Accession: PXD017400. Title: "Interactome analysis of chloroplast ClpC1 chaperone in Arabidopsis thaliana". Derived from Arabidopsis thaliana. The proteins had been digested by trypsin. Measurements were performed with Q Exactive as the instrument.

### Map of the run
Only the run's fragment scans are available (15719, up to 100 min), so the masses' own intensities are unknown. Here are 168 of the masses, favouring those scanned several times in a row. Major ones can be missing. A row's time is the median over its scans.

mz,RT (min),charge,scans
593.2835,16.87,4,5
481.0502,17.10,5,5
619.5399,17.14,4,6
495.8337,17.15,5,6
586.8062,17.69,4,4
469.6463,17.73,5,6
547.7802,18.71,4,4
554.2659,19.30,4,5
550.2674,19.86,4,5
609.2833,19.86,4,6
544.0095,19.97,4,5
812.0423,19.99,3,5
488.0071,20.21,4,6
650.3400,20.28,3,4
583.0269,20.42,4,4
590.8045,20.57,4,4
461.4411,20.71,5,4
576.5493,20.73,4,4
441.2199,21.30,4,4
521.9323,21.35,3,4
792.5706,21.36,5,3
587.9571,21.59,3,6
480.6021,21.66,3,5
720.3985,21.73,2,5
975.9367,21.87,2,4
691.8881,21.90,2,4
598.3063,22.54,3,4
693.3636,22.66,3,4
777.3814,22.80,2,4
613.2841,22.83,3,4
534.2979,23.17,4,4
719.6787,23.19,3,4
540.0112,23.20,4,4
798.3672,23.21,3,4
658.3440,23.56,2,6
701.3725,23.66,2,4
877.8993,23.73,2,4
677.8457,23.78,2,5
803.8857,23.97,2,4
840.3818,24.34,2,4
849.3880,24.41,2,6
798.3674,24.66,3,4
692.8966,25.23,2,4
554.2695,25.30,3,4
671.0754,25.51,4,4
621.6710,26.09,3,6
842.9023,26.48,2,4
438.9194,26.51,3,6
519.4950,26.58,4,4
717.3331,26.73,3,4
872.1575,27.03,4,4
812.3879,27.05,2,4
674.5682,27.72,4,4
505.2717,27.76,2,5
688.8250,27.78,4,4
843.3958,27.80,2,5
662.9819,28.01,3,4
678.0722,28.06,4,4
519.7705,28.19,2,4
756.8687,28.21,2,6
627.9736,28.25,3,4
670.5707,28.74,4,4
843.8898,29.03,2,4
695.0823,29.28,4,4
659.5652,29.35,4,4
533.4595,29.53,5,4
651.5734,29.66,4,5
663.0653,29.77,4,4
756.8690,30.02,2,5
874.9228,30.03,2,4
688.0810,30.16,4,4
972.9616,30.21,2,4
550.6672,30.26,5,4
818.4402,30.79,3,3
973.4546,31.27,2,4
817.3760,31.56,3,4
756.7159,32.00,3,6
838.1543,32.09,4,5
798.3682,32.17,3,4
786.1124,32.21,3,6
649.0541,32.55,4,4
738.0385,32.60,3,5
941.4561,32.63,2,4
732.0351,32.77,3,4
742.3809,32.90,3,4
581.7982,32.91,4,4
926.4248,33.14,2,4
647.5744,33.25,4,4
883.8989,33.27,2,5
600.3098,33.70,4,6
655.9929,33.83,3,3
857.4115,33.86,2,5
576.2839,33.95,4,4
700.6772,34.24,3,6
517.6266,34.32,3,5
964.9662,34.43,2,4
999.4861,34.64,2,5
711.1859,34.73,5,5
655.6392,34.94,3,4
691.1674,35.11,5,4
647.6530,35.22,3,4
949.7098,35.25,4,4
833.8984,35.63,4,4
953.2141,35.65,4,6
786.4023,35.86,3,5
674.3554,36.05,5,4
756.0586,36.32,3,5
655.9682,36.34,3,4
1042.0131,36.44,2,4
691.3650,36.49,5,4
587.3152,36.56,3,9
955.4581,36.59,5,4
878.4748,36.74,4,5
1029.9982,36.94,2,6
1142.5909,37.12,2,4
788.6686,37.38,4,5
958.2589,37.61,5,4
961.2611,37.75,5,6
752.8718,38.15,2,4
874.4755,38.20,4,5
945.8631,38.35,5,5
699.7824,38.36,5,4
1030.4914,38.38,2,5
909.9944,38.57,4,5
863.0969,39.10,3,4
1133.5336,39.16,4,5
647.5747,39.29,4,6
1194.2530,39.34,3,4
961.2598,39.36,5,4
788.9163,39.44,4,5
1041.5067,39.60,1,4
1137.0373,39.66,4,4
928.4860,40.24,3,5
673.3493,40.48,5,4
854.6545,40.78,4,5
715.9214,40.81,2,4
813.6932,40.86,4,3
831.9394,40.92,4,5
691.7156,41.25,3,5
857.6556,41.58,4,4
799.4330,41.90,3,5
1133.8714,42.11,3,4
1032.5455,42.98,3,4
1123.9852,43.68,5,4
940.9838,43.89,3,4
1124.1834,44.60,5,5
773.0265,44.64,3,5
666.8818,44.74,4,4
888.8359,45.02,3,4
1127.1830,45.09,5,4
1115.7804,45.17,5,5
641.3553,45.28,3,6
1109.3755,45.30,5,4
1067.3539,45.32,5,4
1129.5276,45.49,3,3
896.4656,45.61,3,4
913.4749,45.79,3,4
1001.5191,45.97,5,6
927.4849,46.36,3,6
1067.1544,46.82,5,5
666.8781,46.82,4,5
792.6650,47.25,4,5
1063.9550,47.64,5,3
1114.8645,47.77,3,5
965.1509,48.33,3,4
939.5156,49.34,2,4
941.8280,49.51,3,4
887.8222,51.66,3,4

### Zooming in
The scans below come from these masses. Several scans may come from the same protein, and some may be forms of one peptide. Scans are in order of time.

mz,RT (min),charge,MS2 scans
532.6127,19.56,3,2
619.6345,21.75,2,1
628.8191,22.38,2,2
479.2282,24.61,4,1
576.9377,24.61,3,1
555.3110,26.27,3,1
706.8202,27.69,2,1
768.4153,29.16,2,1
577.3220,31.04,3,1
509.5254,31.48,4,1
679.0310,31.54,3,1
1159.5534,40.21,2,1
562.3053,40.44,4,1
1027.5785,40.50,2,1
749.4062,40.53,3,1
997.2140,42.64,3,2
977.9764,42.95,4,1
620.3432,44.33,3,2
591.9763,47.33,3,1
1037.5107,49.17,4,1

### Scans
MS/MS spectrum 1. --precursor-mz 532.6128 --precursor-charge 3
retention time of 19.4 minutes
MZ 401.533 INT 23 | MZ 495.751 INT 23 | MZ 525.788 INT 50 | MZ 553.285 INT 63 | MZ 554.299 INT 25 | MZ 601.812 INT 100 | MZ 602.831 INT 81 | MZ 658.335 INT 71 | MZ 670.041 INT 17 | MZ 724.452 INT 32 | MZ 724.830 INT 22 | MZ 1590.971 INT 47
Match: YVEPGPGGDPIRNPK
Estimated probability: 0.90
From: Magnesium-chelatase subunit ChlH, chloroplastic (CHLH, Q9FNB0)
Matched peaks: 724.452 y6, 525.788 y10^2+, 554.299 y11^2+, 602.831 y12^2+, 658.335 y13-H2O^2+

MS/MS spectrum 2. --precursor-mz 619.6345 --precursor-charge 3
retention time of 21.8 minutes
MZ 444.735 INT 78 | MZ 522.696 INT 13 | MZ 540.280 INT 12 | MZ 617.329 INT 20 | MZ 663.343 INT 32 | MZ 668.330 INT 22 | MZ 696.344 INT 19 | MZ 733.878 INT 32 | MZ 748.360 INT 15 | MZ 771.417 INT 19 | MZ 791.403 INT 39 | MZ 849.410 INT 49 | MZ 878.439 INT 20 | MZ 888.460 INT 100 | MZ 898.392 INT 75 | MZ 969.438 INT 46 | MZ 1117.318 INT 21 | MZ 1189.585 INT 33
Match: KSFAFDSDAPGAGMAEKK
Estimated probability: 0.90
From: Magnesium-chelatase subunit ChlH, chloroplastic (CHLH, Q9FNB0)
Matched peaks: 663.343 y6, 791.403 y8, 888.460 y9, 444.735 y9^2+, 696.344 b6, 898.392 b8, 969.438 b9

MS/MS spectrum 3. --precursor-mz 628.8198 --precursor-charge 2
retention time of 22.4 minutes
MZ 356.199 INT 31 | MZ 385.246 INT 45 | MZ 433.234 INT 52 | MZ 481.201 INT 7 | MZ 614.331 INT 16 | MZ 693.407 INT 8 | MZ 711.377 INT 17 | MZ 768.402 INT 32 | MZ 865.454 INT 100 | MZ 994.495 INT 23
Match: YVEPGPGGDPIR
Estimated probability: 0.90
From: Magnesium-chelatase subunit ChlH, chloroplastic (CHLH, Q9FNB0)
Matched peaks: 614.331 y6, 711.377 y7, 356.199 y7^2+, 768.402 y8, 865.454 y9, 433.234 y9^2+, 994.495 y10

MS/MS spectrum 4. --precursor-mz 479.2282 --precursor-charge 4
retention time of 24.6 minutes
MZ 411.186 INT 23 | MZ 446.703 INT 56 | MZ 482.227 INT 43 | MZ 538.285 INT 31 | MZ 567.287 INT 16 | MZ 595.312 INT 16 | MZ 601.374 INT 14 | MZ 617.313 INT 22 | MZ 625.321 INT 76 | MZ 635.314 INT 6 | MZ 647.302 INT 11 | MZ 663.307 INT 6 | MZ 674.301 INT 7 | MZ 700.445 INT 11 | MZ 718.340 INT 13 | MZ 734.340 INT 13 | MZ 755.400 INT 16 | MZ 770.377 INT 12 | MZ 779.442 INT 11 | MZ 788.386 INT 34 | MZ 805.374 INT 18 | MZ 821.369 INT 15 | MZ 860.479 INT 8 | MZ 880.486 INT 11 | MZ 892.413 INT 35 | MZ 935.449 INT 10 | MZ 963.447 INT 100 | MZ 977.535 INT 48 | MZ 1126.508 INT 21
Match: SASPHHGFAAYYSYVEK
Estimated probability: 0.90
From: Magnesium-chelatase subunit ChlH, chloroplastic (CHLH, Q9FNB0)
Matched peaks: 538.285 y4, 625.321 y5, 788.386 y6, 674.301 b7, 821.369 b8, 411.186 b8^2+, 892.413 b9, 446.703 b9^2+, 963.447 b10, 482.227 b10^2+, 1126.508 b11, 770.377 y6-H2O, 935.449 a10, 647.302 int(PHHGFA)

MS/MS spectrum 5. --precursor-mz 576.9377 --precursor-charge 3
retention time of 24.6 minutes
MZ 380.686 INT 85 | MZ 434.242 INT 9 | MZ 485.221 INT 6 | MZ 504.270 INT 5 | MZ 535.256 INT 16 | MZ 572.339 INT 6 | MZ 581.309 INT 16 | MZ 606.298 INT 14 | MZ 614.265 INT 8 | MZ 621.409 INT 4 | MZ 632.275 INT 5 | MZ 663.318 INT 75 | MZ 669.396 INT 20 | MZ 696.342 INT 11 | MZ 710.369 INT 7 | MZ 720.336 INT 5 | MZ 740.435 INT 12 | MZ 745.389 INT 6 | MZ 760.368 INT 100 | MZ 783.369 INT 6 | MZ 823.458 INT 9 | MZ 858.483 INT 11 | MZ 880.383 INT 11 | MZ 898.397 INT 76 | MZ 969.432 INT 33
Against scan 2, the neutral mass is about 128.09 Da lighter. The peaks in common include that scan's b6, b8 and b9. Shifted by that mass, divided by the ion's charge: scan 2's y6 to 535.256 (y5 here), y8 to 663.318 (y7 here), y9 to 760.368 (y8 here), y9^2+ to 380.686 (y8^2+ here).
Match: KSFAFDSDAPGAGMAEK
Estimated probability: 0.99
From: Magnesium-chelatase subunit ChlH, chloroplastic (CHLH, Q9FNB0)
Matched peaks: 535.256 y5, 606.298 y6, 663.318 y7, 760.368 y8, 380.686 y8^2+, 434.242 b4, 581.309 b5, 696.342 b6, 783.369 b7, 898.397 b8, 969.432 b9, 485.221 b9^2+, 880.383 b8-H2O

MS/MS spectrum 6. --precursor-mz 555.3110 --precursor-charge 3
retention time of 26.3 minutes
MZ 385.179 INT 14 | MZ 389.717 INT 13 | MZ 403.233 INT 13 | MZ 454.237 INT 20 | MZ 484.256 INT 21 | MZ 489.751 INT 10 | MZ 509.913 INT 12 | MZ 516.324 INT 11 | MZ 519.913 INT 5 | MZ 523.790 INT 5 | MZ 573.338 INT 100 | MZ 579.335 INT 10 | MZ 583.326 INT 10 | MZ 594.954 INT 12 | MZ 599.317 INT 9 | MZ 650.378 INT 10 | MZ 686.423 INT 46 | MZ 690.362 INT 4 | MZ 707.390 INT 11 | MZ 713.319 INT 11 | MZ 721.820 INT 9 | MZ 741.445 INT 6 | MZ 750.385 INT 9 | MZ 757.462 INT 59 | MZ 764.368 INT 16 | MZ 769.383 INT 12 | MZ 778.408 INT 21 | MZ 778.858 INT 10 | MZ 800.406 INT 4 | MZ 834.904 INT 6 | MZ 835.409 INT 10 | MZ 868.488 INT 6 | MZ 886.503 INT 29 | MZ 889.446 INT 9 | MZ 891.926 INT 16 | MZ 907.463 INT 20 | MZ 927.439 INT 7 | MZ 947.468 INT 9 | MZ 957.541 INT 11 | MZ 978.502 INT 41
Match: KHALEQAEALGIDIR
Estimated probability: 0.99
From: Magnesium-chelatase subunit ChlH, chloroplastic (CHLH, Q9FNB0)
Matched peaks: 403.233 y3, 516.324 y4, 573.338 y5, 686.423 y6, 757.462 y7, 886.503 y8, 957.541 y9, 579.335 b5, 707.390 b6, 389.717 b7^2+, 907.463 b8, 454.237 b8^2+, 978.502 b9, 489.751 b9^2+, 868.488 y8-H2O, 599.317 y11-NH3^2+, 690.362 b6-NH3, 889.446 b8-H2O

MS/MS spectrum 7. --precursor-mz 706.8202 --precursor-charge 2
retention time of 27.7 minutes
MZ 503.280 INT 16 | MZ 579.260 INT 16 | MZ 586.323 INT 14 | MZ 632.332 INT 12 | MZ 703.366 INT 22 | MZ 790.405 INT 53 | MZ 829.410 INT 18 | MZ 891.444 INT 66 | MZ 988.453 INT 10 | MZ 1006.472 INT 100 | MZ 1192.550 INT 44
Match: GYWDTSAENIEK
Estimated probability: 0.99
From: Magnesium-chelatase subunit ChlH, chloroplastic (CHLH, Q9FNB0)
Matched peaks: 503.280 y4, 632.332 y5, 703.366 y6, 790.405 y7, 891.444 y8, 1006.472 y9, 1192.550 y10, 988.453 y9-H2O

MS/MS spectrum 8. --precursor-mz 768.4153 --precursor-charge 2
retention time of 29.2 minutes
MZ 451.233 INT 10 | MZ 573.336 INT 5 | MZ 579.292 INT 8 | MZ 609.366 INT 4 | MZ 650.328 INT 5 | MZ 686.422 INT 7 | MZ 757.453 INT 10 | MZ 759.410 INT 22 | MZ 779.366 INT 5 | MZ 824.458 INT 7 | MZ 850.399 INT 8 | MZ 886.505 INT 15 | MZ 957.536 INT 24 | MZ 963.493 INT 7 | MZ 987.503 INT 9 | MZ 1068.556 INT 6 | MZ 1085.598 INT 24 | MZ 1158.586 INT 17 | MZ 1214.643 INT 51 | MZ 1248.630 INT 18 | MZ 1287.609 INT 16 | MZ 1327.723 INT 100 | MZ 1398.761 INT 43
Relative to scan 6, this peptide measures about 128.10 Da lighter. Recurring here: scan 6's y5, y6, y7, y8 and y9. Moved by the same mass: that scan's b5 to 451.233 (b4 here), b6 to 579.292 (b5 here), b8 to 779.366 (b7 here), b9 to 850.399 (b8 here).
Match: HALEQAEALGIDIR
Estimated probability: 0.99
From: Magnesium-chelatase subunit ChlH, chloroplastic (CHLH, Q9FNB0)
Matched peaks: 573.336 y5, 686.422 y6, 757.453 y7, 886.505 y8, 957.536 y9, 1085.598 y10, 1214.643 y11, 1327.723 y12, 1398.761 y13, 451.233 b4, 579.292 b5, 650.328 b6, 779.366 b7, 850.399 b8, 963.493 b9, 1248.630 b12, 759.410 p-H2O^2+

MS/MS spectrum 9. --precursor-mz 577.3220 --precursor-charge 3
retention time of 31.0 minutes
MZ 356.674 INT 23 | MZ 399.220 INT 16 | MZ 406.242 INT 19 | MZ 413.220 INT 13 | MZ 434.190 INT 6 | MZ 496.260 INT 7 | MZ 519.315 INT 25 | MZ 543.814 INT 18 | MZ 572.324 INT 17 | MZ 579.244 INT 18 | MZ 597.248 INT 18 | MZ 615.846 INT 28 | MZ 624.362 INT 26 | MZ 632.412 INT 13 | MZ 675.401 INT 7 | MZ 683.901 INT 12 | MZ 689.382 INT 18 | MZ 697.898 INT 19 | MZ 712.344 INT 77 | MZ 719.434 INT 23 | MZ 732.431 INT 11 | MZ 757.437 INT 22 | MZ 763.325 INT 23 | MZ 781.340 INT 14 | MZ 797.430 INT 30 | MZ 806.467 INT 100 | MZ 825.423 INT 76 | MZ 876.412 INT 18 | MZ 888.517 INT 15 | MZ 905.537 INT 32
Match: DTGRGPQIVSSIISTAK
Estimated probability: 0.90
From: Magnesium-chelatase subunit ChlH, chloroplastic (CHLH, Q9FNB0)
Matched peaks: 519.315 y5, 719.434 y7, 806.467 y8, 905.537 y9, 757.437 y15^2+, 712.344 b7, 356.674 b7^2+, 825.423 b8, 413.220 b8^2+, 888.517 y9-NH3, 797.430 a8

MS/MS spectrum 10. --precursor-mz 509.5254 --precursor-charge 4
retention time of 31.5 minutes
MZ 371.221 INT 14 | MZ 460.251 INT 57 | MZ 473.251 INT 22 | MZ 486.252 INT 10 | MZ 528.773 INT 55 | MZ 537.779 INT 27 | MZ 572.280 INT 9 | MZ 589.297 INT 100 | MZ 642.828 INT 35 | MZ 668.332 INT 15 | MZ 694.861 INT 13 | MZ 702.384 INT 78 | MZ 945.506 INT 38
Match: LKELYSQVEDKIEGIDR
Estimated probability: 0.90
From: Magnesium-chelatase subunit ChlH, chloroplastic (CHLH, Q9FNB0)
Matched peaks: 460.251 y4, 589.297 y5, 702.384 y6, 945.506 y8, 473.251 y8^2+, 537.779 y9^2+, 694.861 y12^2+, 528.773 y9-H2O^2+, 642.828 y11-NH3^2+

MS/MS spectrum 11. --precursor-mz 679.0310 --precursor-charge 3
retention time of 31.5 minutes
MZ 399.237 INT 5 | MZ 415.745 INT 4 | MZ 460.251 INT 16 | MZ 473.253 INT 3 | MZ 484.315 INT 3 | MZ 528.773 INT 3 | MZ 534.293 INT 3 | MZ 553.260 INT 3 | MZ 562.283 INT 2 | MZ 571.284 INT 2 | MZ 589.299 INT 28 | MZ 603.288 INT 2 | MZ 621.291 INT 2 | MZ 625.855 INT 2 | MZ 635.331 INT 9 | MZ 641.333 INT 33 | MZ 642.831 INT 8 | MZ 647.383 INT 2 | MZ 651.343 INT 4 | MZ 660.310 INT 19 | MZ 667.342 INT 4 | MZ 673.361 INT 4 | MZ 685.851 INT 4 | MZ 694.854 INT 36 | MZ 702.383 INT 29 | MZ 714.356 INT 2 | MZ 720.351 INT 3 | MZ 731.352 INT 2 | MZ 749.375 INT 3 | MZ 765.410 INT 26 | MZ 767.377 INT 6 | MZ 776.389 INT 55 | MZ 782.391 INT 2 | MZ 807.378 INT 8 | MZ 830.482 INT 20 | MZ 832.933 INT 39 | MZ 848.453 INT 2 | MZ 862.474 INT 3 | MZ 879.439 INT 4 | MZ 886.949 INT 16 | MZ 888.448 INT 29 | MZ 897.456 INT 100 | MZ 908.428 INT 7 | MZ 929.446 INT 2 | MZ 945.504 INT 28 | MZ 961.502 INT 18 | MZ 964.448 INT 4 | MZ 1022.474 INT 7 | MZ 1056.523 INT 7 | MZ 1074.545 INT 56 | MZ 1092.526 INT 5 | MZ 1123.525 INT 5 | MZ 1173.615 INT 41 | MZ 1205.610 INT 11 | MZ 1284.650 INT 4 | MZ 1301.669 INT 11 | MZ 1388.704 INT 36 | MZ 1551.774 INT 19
Same neutral mass as scan 10, at another charge and at about the same time. The peaks in common include scan 10's y4, y5, y6, y8, y8^2+ and y12^2+.
Match: LKELYSQVEDKIEGIDR
Estimated probability: 0.99
From: Magnesium-chelatase subunit ChlH, chloroplastic (CHLH, Q9FNB0)
Matched peaks: 460.251 y4, 589.299 y5, 702.383 y6, 830.482 y7, 415.745 y7^2+, 945.504 y8, 473.253 y8^2+, 1074.545 y9, 1173.615 y10, 1301.669 y11, 651.343 y11^2+, 1388.704 y12, 694.854 y12^2+, 1551.774 y13, 776.389 y13^2+, 832.933 y14^2+, 897.456 y15^2+, 961.502 y16^2+, 641.333 y16^3+, 484.315 b4, 647.383 b5, 862.474 b7, 1205.610 b10, 571.284 y5-H2O, 1056.523 y9-H2O, 528.773 y9-H2O^2+, 1284.650 y11-NH3, 642.831 y11-NH3^2+, 685.851 y12-H2O^2+, 767.377 y13-H2O^2+, 888.448 y15-H2O^2+, 673.361 p-NH3^3+, 534.293 int(KELY)

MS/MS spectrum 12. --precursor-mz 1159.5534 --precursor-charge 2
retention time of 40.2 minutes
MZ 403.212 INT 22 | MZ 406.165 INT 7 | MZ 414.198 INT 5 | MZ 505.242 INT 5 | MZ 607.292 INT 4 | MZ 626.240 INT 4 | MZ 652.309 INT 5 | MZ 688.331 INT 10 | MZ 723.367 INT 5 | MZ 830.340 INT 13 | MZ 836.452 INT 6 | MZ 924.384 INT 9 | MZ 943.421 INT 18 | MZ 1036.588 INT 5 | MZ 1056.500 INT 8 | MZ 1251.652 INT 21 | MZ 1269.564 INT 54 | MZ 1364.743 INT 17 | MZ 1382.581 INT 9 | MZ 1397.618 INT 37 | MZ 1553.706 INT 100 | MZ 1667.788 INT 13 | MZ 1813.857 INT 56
Match: AYGNVFIGVQPTFGYEGDPMR
Estimated probability: 0.90
From: Magnesium-chelatase subunit ChlH, chloroplastic (CHLH, Q9FNB0)
Matched peaks: 403.212 y3, 924.384 y8, 1269.564 y11, 1397.618 y12, 1553.706 y14, 1813.857 y16, 505.242 b5, 652.309 b6

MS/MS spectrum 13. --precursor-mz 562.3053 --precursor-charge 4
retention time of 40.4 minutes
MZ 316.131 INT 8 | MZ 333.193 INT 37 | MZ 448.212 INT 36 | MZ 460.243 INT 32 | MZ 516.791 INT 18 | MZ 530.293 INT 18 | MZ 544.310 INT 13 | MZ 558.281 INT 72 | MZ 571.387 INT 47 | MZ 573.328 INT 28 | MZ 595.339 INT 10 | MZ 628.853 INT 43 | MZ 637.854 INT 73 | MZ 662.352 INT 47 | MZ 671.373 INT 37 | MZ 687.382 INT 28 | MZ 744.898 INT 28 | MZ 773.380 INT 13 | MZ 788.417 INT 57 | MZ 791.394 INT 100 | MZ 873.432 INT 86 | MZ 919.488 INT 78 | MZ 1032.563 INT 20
Match: GSDKGILSDVELLKEITDASR
Estimated probability: 0.99
From: Magnesium-chelatase subunit ChlH, chloroplastic (CHLH, Q9FNB0)
Matched peaks: 333.193 y3, 448.212 y4, 662.352 y6, 791.394 y7, 919.488 y8, 460.243 y8^2+, 1032.563 y9, 516.791 y9^2+, 573.328 y10^2+, 637.854 y11^2+, 687.382 y12^2+, 744.898 y13^2+, 788.417 y14^2+, 558.281 b6, 671.373 b7, 873.432 b9, 773.380 y7-H2O, 628.853 y11-H2O^2+, 530.293 a6

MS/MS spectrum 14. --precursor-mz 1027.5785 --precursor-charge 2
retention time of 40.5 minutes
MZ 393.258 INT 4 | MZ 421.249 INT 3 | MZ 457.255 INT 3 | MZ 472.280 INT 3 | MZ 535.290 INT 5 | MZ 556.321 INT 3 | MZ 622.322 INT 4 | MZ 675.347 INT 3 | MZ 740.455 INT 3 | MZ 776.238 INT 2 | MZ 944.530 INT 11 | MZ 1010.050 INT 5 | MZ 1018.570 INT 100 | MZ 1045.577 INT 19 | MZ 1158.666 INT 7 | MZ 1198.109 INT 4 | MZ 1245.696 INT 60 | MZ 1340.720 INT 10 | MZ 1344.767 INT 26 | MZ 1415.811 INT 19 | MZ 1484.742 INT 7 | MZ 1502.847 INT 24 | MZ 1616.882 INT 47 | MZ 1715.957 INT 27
Match: QPIVNSAVSLTGFALVGGPAR
Estimated probability: 0.99
From: Magnesium-chelatase subunit ChlH, chloroplastic (CHLH, Q9FNB0)
Matched peaks: 457.255 y5, 556.321 y6, 740.455 y8, 944.530 y10, 1045.577 y11, 1158.666 y12, 1245.696 y13, 1344.767 y14, 1415.811 y15, 1502.847 y16, 1616.882 y17, 1715.957 y18, 421.249 b4-NH3, 535.290 b5-NH3, 622.322 b6-NH3, 1018.570 p-H2O^2+

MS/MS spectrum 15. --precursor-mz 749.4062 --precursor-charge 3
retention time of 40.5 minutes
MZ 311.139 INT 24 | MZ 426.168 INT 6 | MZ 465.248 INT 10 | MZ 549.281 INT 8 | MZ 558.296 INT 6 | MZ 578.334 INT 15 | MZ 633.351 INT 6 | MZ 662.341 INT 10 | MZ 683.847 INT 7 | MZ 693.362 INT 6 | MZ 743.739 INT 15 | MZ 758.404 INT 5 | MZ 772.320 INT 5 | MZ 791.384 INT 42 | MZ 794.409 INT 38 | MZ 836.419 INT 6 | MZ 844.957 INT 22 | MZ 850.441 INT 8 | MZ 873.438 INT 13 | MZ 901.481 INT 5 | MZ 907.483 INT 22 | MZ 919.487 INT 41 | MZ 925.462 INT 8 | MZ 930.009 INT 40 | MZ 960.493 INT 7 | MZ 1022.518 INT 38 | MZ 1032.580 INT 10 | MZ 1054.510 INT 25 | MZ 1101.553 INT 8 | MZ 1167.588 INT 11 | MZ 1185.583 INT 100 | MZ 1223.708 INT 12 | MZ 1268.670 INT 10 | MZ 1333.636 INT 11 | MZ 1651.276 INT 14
The same neutral mass as scan 13, in a different charge state and at about the same time. Recurring here: that scan's b9, y6, y7, y8 and y9.
Match: GSDKGILSDVELLKEITDASR
Estimated probability: 0.99
From: Magnesium-chelatase subunit ChlH, chloroplastic (CHLH, Q9FNB0)
Matched peaks: 662.341 y6, 791.384 y7, 919.487 y8, 1032.580 y9, 844.957 y15^2+, 901.481 y16^2+, 930.009 y17^2+, 558.296 b6, 758.404 b8, 873.438 b9, 1101.553 b11, 743.739 p-NH3^3+

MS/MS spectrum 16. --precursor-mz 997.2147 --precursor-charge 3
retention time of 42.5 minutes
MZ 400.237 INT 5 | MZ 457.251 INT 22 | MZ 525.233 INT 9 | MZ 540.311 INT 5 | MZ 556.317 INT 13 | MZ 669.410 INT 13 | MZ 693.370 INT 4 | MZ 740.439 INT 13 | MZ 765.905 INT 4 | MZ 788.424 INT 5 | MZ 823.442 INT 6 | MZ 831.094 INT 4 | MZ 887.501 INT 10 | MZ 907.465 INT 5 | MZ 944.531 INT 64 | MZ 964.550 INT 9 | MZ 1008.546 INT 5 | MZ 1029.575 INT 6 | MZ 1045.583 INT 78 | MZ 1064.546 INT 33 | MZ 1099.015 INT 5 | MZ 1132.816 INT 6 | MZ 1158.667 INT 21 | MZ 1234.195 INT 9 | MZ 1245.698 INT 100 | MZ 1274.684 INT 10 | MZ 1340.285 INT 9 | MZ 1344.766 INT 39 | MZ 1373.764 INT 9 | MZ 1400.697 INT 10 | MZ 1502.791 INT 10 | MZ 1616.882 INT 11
Compared with scan 14, this peptide measures about 935.48 Da heavier. The peaks in common include scan 14's y6, y8, y10, y11, y12, y13, y14 and y17.
Match: YFVDPVSKQPIVNSAVSLTGFALVGGPAR
Estimated probability: 0.99
From: Magnesium-chelatase subunit ChlH, chloroplastic (CHLH, Q9FNB0)
Matched peaks: 400.237 y4, 457.251 y5, 556.317 y6, 669.410 y7, 740.439 y8, 887.501 y9, 944.531 y10, 1045.583 y11, 1158.667 y12, 1245.698 y13, 1344.766 y14, 1616.882 y17, 525.233 b4, 1064.546 b9, 1274.684 b11, 1373.764 b12, 823.442 b15^2+, 907.465 b17-H2O^2+

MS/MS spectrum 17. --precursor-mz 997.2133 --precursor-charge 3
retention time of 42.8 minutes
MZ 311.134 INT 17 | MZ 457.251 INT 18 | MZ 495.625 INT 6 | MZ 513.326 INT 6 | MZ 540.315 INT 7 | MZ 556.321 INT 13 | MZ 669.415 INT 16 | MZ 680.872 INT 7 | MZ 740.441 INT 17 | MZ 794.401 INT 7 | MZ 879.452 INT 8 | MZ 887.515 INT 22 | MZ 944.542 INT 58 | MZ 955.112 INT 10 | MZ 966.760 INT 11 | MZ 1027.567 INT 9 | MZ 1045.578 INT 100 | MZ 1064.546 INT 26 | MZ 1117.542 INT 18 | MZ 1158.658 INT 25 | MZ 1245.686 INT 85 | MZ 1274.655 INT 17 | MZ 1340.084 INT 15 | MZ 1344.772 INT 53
Same precursor as scan 16 and at about the same time. Shared peaks include that scan's y7, y8, y9, y10, y11, y12, y13 and y14.
Match: YFVDPVSKQPIVNSAVSLTGFALVGGPAR
Estimated probability: 0.99
From: Magnesium-chelatase subunit ChlH, chloroplastic (CHLH, Q9FNB0)
Matched peaks: 457.251 y5, 556.321 y6, 669.415 y7, 740.441 y8, 887.515 y9, 944.542 y10, 1045.578 y11, 1158.658 y12, 1245.686 y13, 1344.772 y14, 1027.567 y21^2+, 311.134 b2, 1064.546 b9, 1274.655 b11, 540.315 int(PVSKQ)

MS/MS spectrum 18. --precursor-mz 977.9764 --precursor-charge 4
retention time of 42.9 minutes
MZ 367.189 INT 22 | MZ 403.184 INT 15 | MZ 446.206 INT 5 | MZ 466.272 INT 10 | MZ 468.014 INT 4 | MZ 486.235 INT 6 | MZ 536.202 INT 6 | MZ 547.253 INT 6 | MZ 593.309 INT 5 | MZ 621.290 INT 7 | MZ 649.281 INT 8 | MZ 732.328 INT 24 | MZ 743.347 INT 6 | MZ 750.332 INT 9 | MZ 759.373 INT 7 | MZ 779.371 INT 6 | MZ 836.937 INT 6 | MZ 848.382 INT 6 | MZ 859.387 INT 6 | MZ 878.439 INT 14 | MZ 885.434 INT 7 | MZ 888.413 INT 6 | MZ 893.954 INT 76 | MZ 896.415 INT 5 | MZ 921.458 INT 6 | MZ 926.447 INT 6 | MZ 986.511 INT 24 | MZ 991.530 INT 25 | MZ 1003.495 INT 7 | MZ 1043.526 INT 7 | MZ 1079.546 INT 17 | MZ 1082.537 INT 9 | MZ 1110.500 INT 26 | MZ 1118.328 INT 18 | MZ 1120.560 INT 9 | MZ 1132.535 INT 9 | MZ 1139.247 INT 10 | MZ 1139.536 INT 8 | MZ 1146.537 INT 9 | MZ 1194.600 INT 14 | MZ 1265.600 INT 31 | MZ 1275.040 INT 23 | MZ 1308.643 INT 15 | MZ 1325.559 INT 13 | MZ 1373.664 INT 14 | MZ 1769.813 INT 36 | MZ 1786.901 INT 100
Match: EYQDLTPYANALEENWGKPPGNLNSDGENLLVYGK
Estimated probability: 0.90
From: Magnesium-chelatase subunit ChlH, chloroplastic (CHLH, Q9FNB0)
Matched peaks: 466.272 y4, 1194.600 y11, 1308.643 y12, 1786.901 y17, 893.954 y17^2+, 986.511 y19^2+, 1079.546 y20^2+, 1265.600 y23^2+, 536.202 b4, 649.281 b5, 750.332 b6, 1110.500 b19^2+, 759.373 y14-H2O^2+, 885.434 y17-NH3^2+, 732.328 b6-H2O, 621.290 a5, 446.206 int(PYAN), 593.309 int(PPGNLN)

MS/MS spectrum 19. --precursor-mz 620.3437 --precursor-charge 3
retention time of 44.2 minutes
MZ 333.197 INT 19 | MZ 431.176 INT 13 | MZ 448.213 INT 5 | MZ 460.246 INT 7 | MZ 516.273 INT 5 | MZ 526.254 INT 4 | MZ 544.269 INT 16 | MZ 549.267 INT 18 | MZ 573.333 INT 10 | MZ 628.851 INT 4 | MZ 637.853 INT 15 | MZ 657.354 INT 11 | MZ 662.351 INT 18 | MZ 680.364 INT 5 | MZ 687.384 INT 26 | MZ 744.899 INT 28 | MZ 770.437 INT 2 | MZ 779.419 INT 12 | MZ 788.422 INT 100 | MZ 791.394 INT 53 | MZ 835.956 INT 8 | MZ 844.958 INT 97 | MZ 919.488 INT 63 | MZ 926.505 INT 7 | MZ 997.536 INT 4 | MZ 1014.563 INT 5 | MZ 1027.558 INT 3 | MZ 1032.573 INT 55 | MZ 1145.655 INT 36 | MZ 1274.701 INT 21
Compared with scan 13, the neutral mass is about 387.18 Da lighter. Recurring here: scan 13's y8, y8^2+, y9, y10^2+, y11^2+, y12^2+, y13^2+ and y14^2+.
Match: GILSDVELLKEITDASR
Estimated probability: 0.99
From: Magnesium-chelatase subunit ChlH, chloroplastic (CHLH, Q9FNB0)
Matched peaks: 448.213 y4, 549.267 y5, 662.351 y6, 791.394 y7, 919.488 y8, 460.246 y8^2+, 1032.573 y9, 1145.655 y10, 573.333 y10^2+, 1274.701 y11, 637.853 y11^2+, 687.384 y12^2+, 744.899 y13^2+, 788.422 y14^2+, 844.958 y15^2+, 1014.563 y9-H2O, 628.851 y11-H2O^2+, 779.419 y14-H2O^2+, 835.956 y15-H2O^2+, 431.176 int(SDVE)

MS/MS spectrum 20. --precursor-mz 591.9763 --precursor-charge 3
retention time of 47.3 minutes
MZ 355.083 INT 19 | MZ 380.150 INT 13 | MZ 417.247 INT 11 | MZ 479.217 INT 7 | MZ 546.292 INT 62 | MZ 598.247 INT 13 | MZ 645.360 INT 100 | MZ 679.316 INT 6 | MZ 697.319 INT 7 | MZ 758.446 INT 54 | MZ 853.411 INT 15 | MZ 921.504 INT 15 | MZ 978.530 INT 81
Match: FASYEVVGYLVEELR
Estimated probability: 0.99
From: Magnesium-chelatase subunit ChlH, chloroplastic (CHLH, Q9FNB0)
Matched peaks: 417.247 y3, 546.292 y4, 645.360 y5, 758.446 y6, 921.504 y7, 978.530 y8, 598.247 b5, 697.319 b6, 853.411 b8, 679.316 b6-H2O, 479.217 int(SYEV)

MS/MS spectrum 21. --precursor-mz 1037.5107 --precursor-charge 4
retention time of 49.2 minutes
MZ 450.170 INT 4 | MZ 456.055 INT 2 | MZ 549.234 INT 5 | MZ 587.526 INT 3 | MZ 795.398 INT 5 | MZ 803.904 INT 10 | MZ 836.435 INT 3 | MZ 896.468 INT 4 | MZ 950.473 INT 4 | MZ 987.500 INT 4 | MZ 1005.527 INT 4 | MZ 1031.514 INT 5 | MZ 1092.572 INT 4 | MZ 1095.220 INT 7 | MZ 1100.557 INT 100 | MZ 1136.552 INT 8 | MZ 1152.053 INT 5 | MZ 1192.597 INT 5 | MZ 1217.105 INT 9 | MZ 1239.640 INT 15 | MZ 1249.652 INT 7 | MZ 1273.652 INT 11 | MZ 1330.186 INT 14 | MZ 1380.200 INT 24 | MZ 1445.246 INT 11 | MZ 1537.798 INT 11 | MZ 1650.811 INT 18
Match: DGYNVEGLPENAETLIEEIIHDKEAQFSSPNLNVAYK
Estimated probability: 0.60
From: Magnesium-chelatase subunit ChlH, chloroplastic (CHLH, Q9FNB0), if the peptide is right
Matched peaks: 1005.527 y9, 1092.572 y10, 1239.640 y11, 1380.200 y24^2+, 1100.557 y29^3+, 450.170 b4, 549.234 b5

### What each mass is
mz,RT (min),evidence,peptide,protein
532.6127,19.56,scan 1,YVEPGPGGDPIRNPK,CHLH
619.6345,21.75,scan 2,KSFAFDSDAPGAGMAEKK,CHLH
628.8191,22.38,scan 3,YVEPGPGGDPIR,CHLH
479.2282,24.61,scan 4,SASPHHGFAAYYSYVEK,CHLH
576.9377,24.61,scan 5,KSFAFDSDAPGAGMAEK,CHLH
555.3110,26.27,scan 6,KHALEQAEALGIDIR,CHLH
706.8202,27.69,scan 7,GYWDTSAENIEK,CHLH
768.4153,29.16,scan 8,HALEQAEALGIDIR,CHLH
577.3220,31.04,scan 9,DTGRGPQIVSSIISTAK,CHLH
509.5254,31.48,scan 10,LKELYSQVEDKIEGIDR,CHLH
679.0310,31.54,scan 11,LKELYSQVEDKIEGIDR,CHLH
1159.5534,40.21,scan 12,AYGNVFIGVQPTFGYEGDPMR,CHLH
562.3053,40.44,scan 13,GSDKGILSDVELLKEITDASR,CHLH
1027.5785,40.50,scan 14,QPIVNSAVSLTGFALVGGPAR,CHLH
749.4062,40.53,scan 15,GSDKGILSDVELLKEITDASR,CHLH
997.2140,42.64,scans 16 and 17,YFVDPVSKQPIVNSAVSLTGFALVGGPAR,CHLH
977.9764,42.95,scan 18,EYQDLTPYANALEENWGKPPGNLNSDGENLLVYGK,CHLH
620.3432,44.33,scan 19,GILSDVELLKEITDASR,CHLH
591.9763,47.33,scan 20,FASYEVVGYLVEELR,CHLH
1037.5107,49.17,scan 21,DGYNVEGLPENAETLIEEIIHDKEAQFSSPNLNVAYK (uncertain),"CHLH, if the peptide is right"

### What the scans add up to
- Scans 1, 2, 3, 4, 5, 6, 7, 8, 9, 10, 11, 12, 13, 14, 15, 16, 17, 18, 19 and 20: 17 peptides of Magnesium-chelatase subunit ChlH, chloroplastic (CHLH, Q9FNB0). These scans cover residues 106-120, 372-400, 578-633, 639-655, 751-767, 862-882, 966-980, 1122-1136, 1177-1194 and 1353-1381 of its 1381 residues. Scan 21 may belong here too.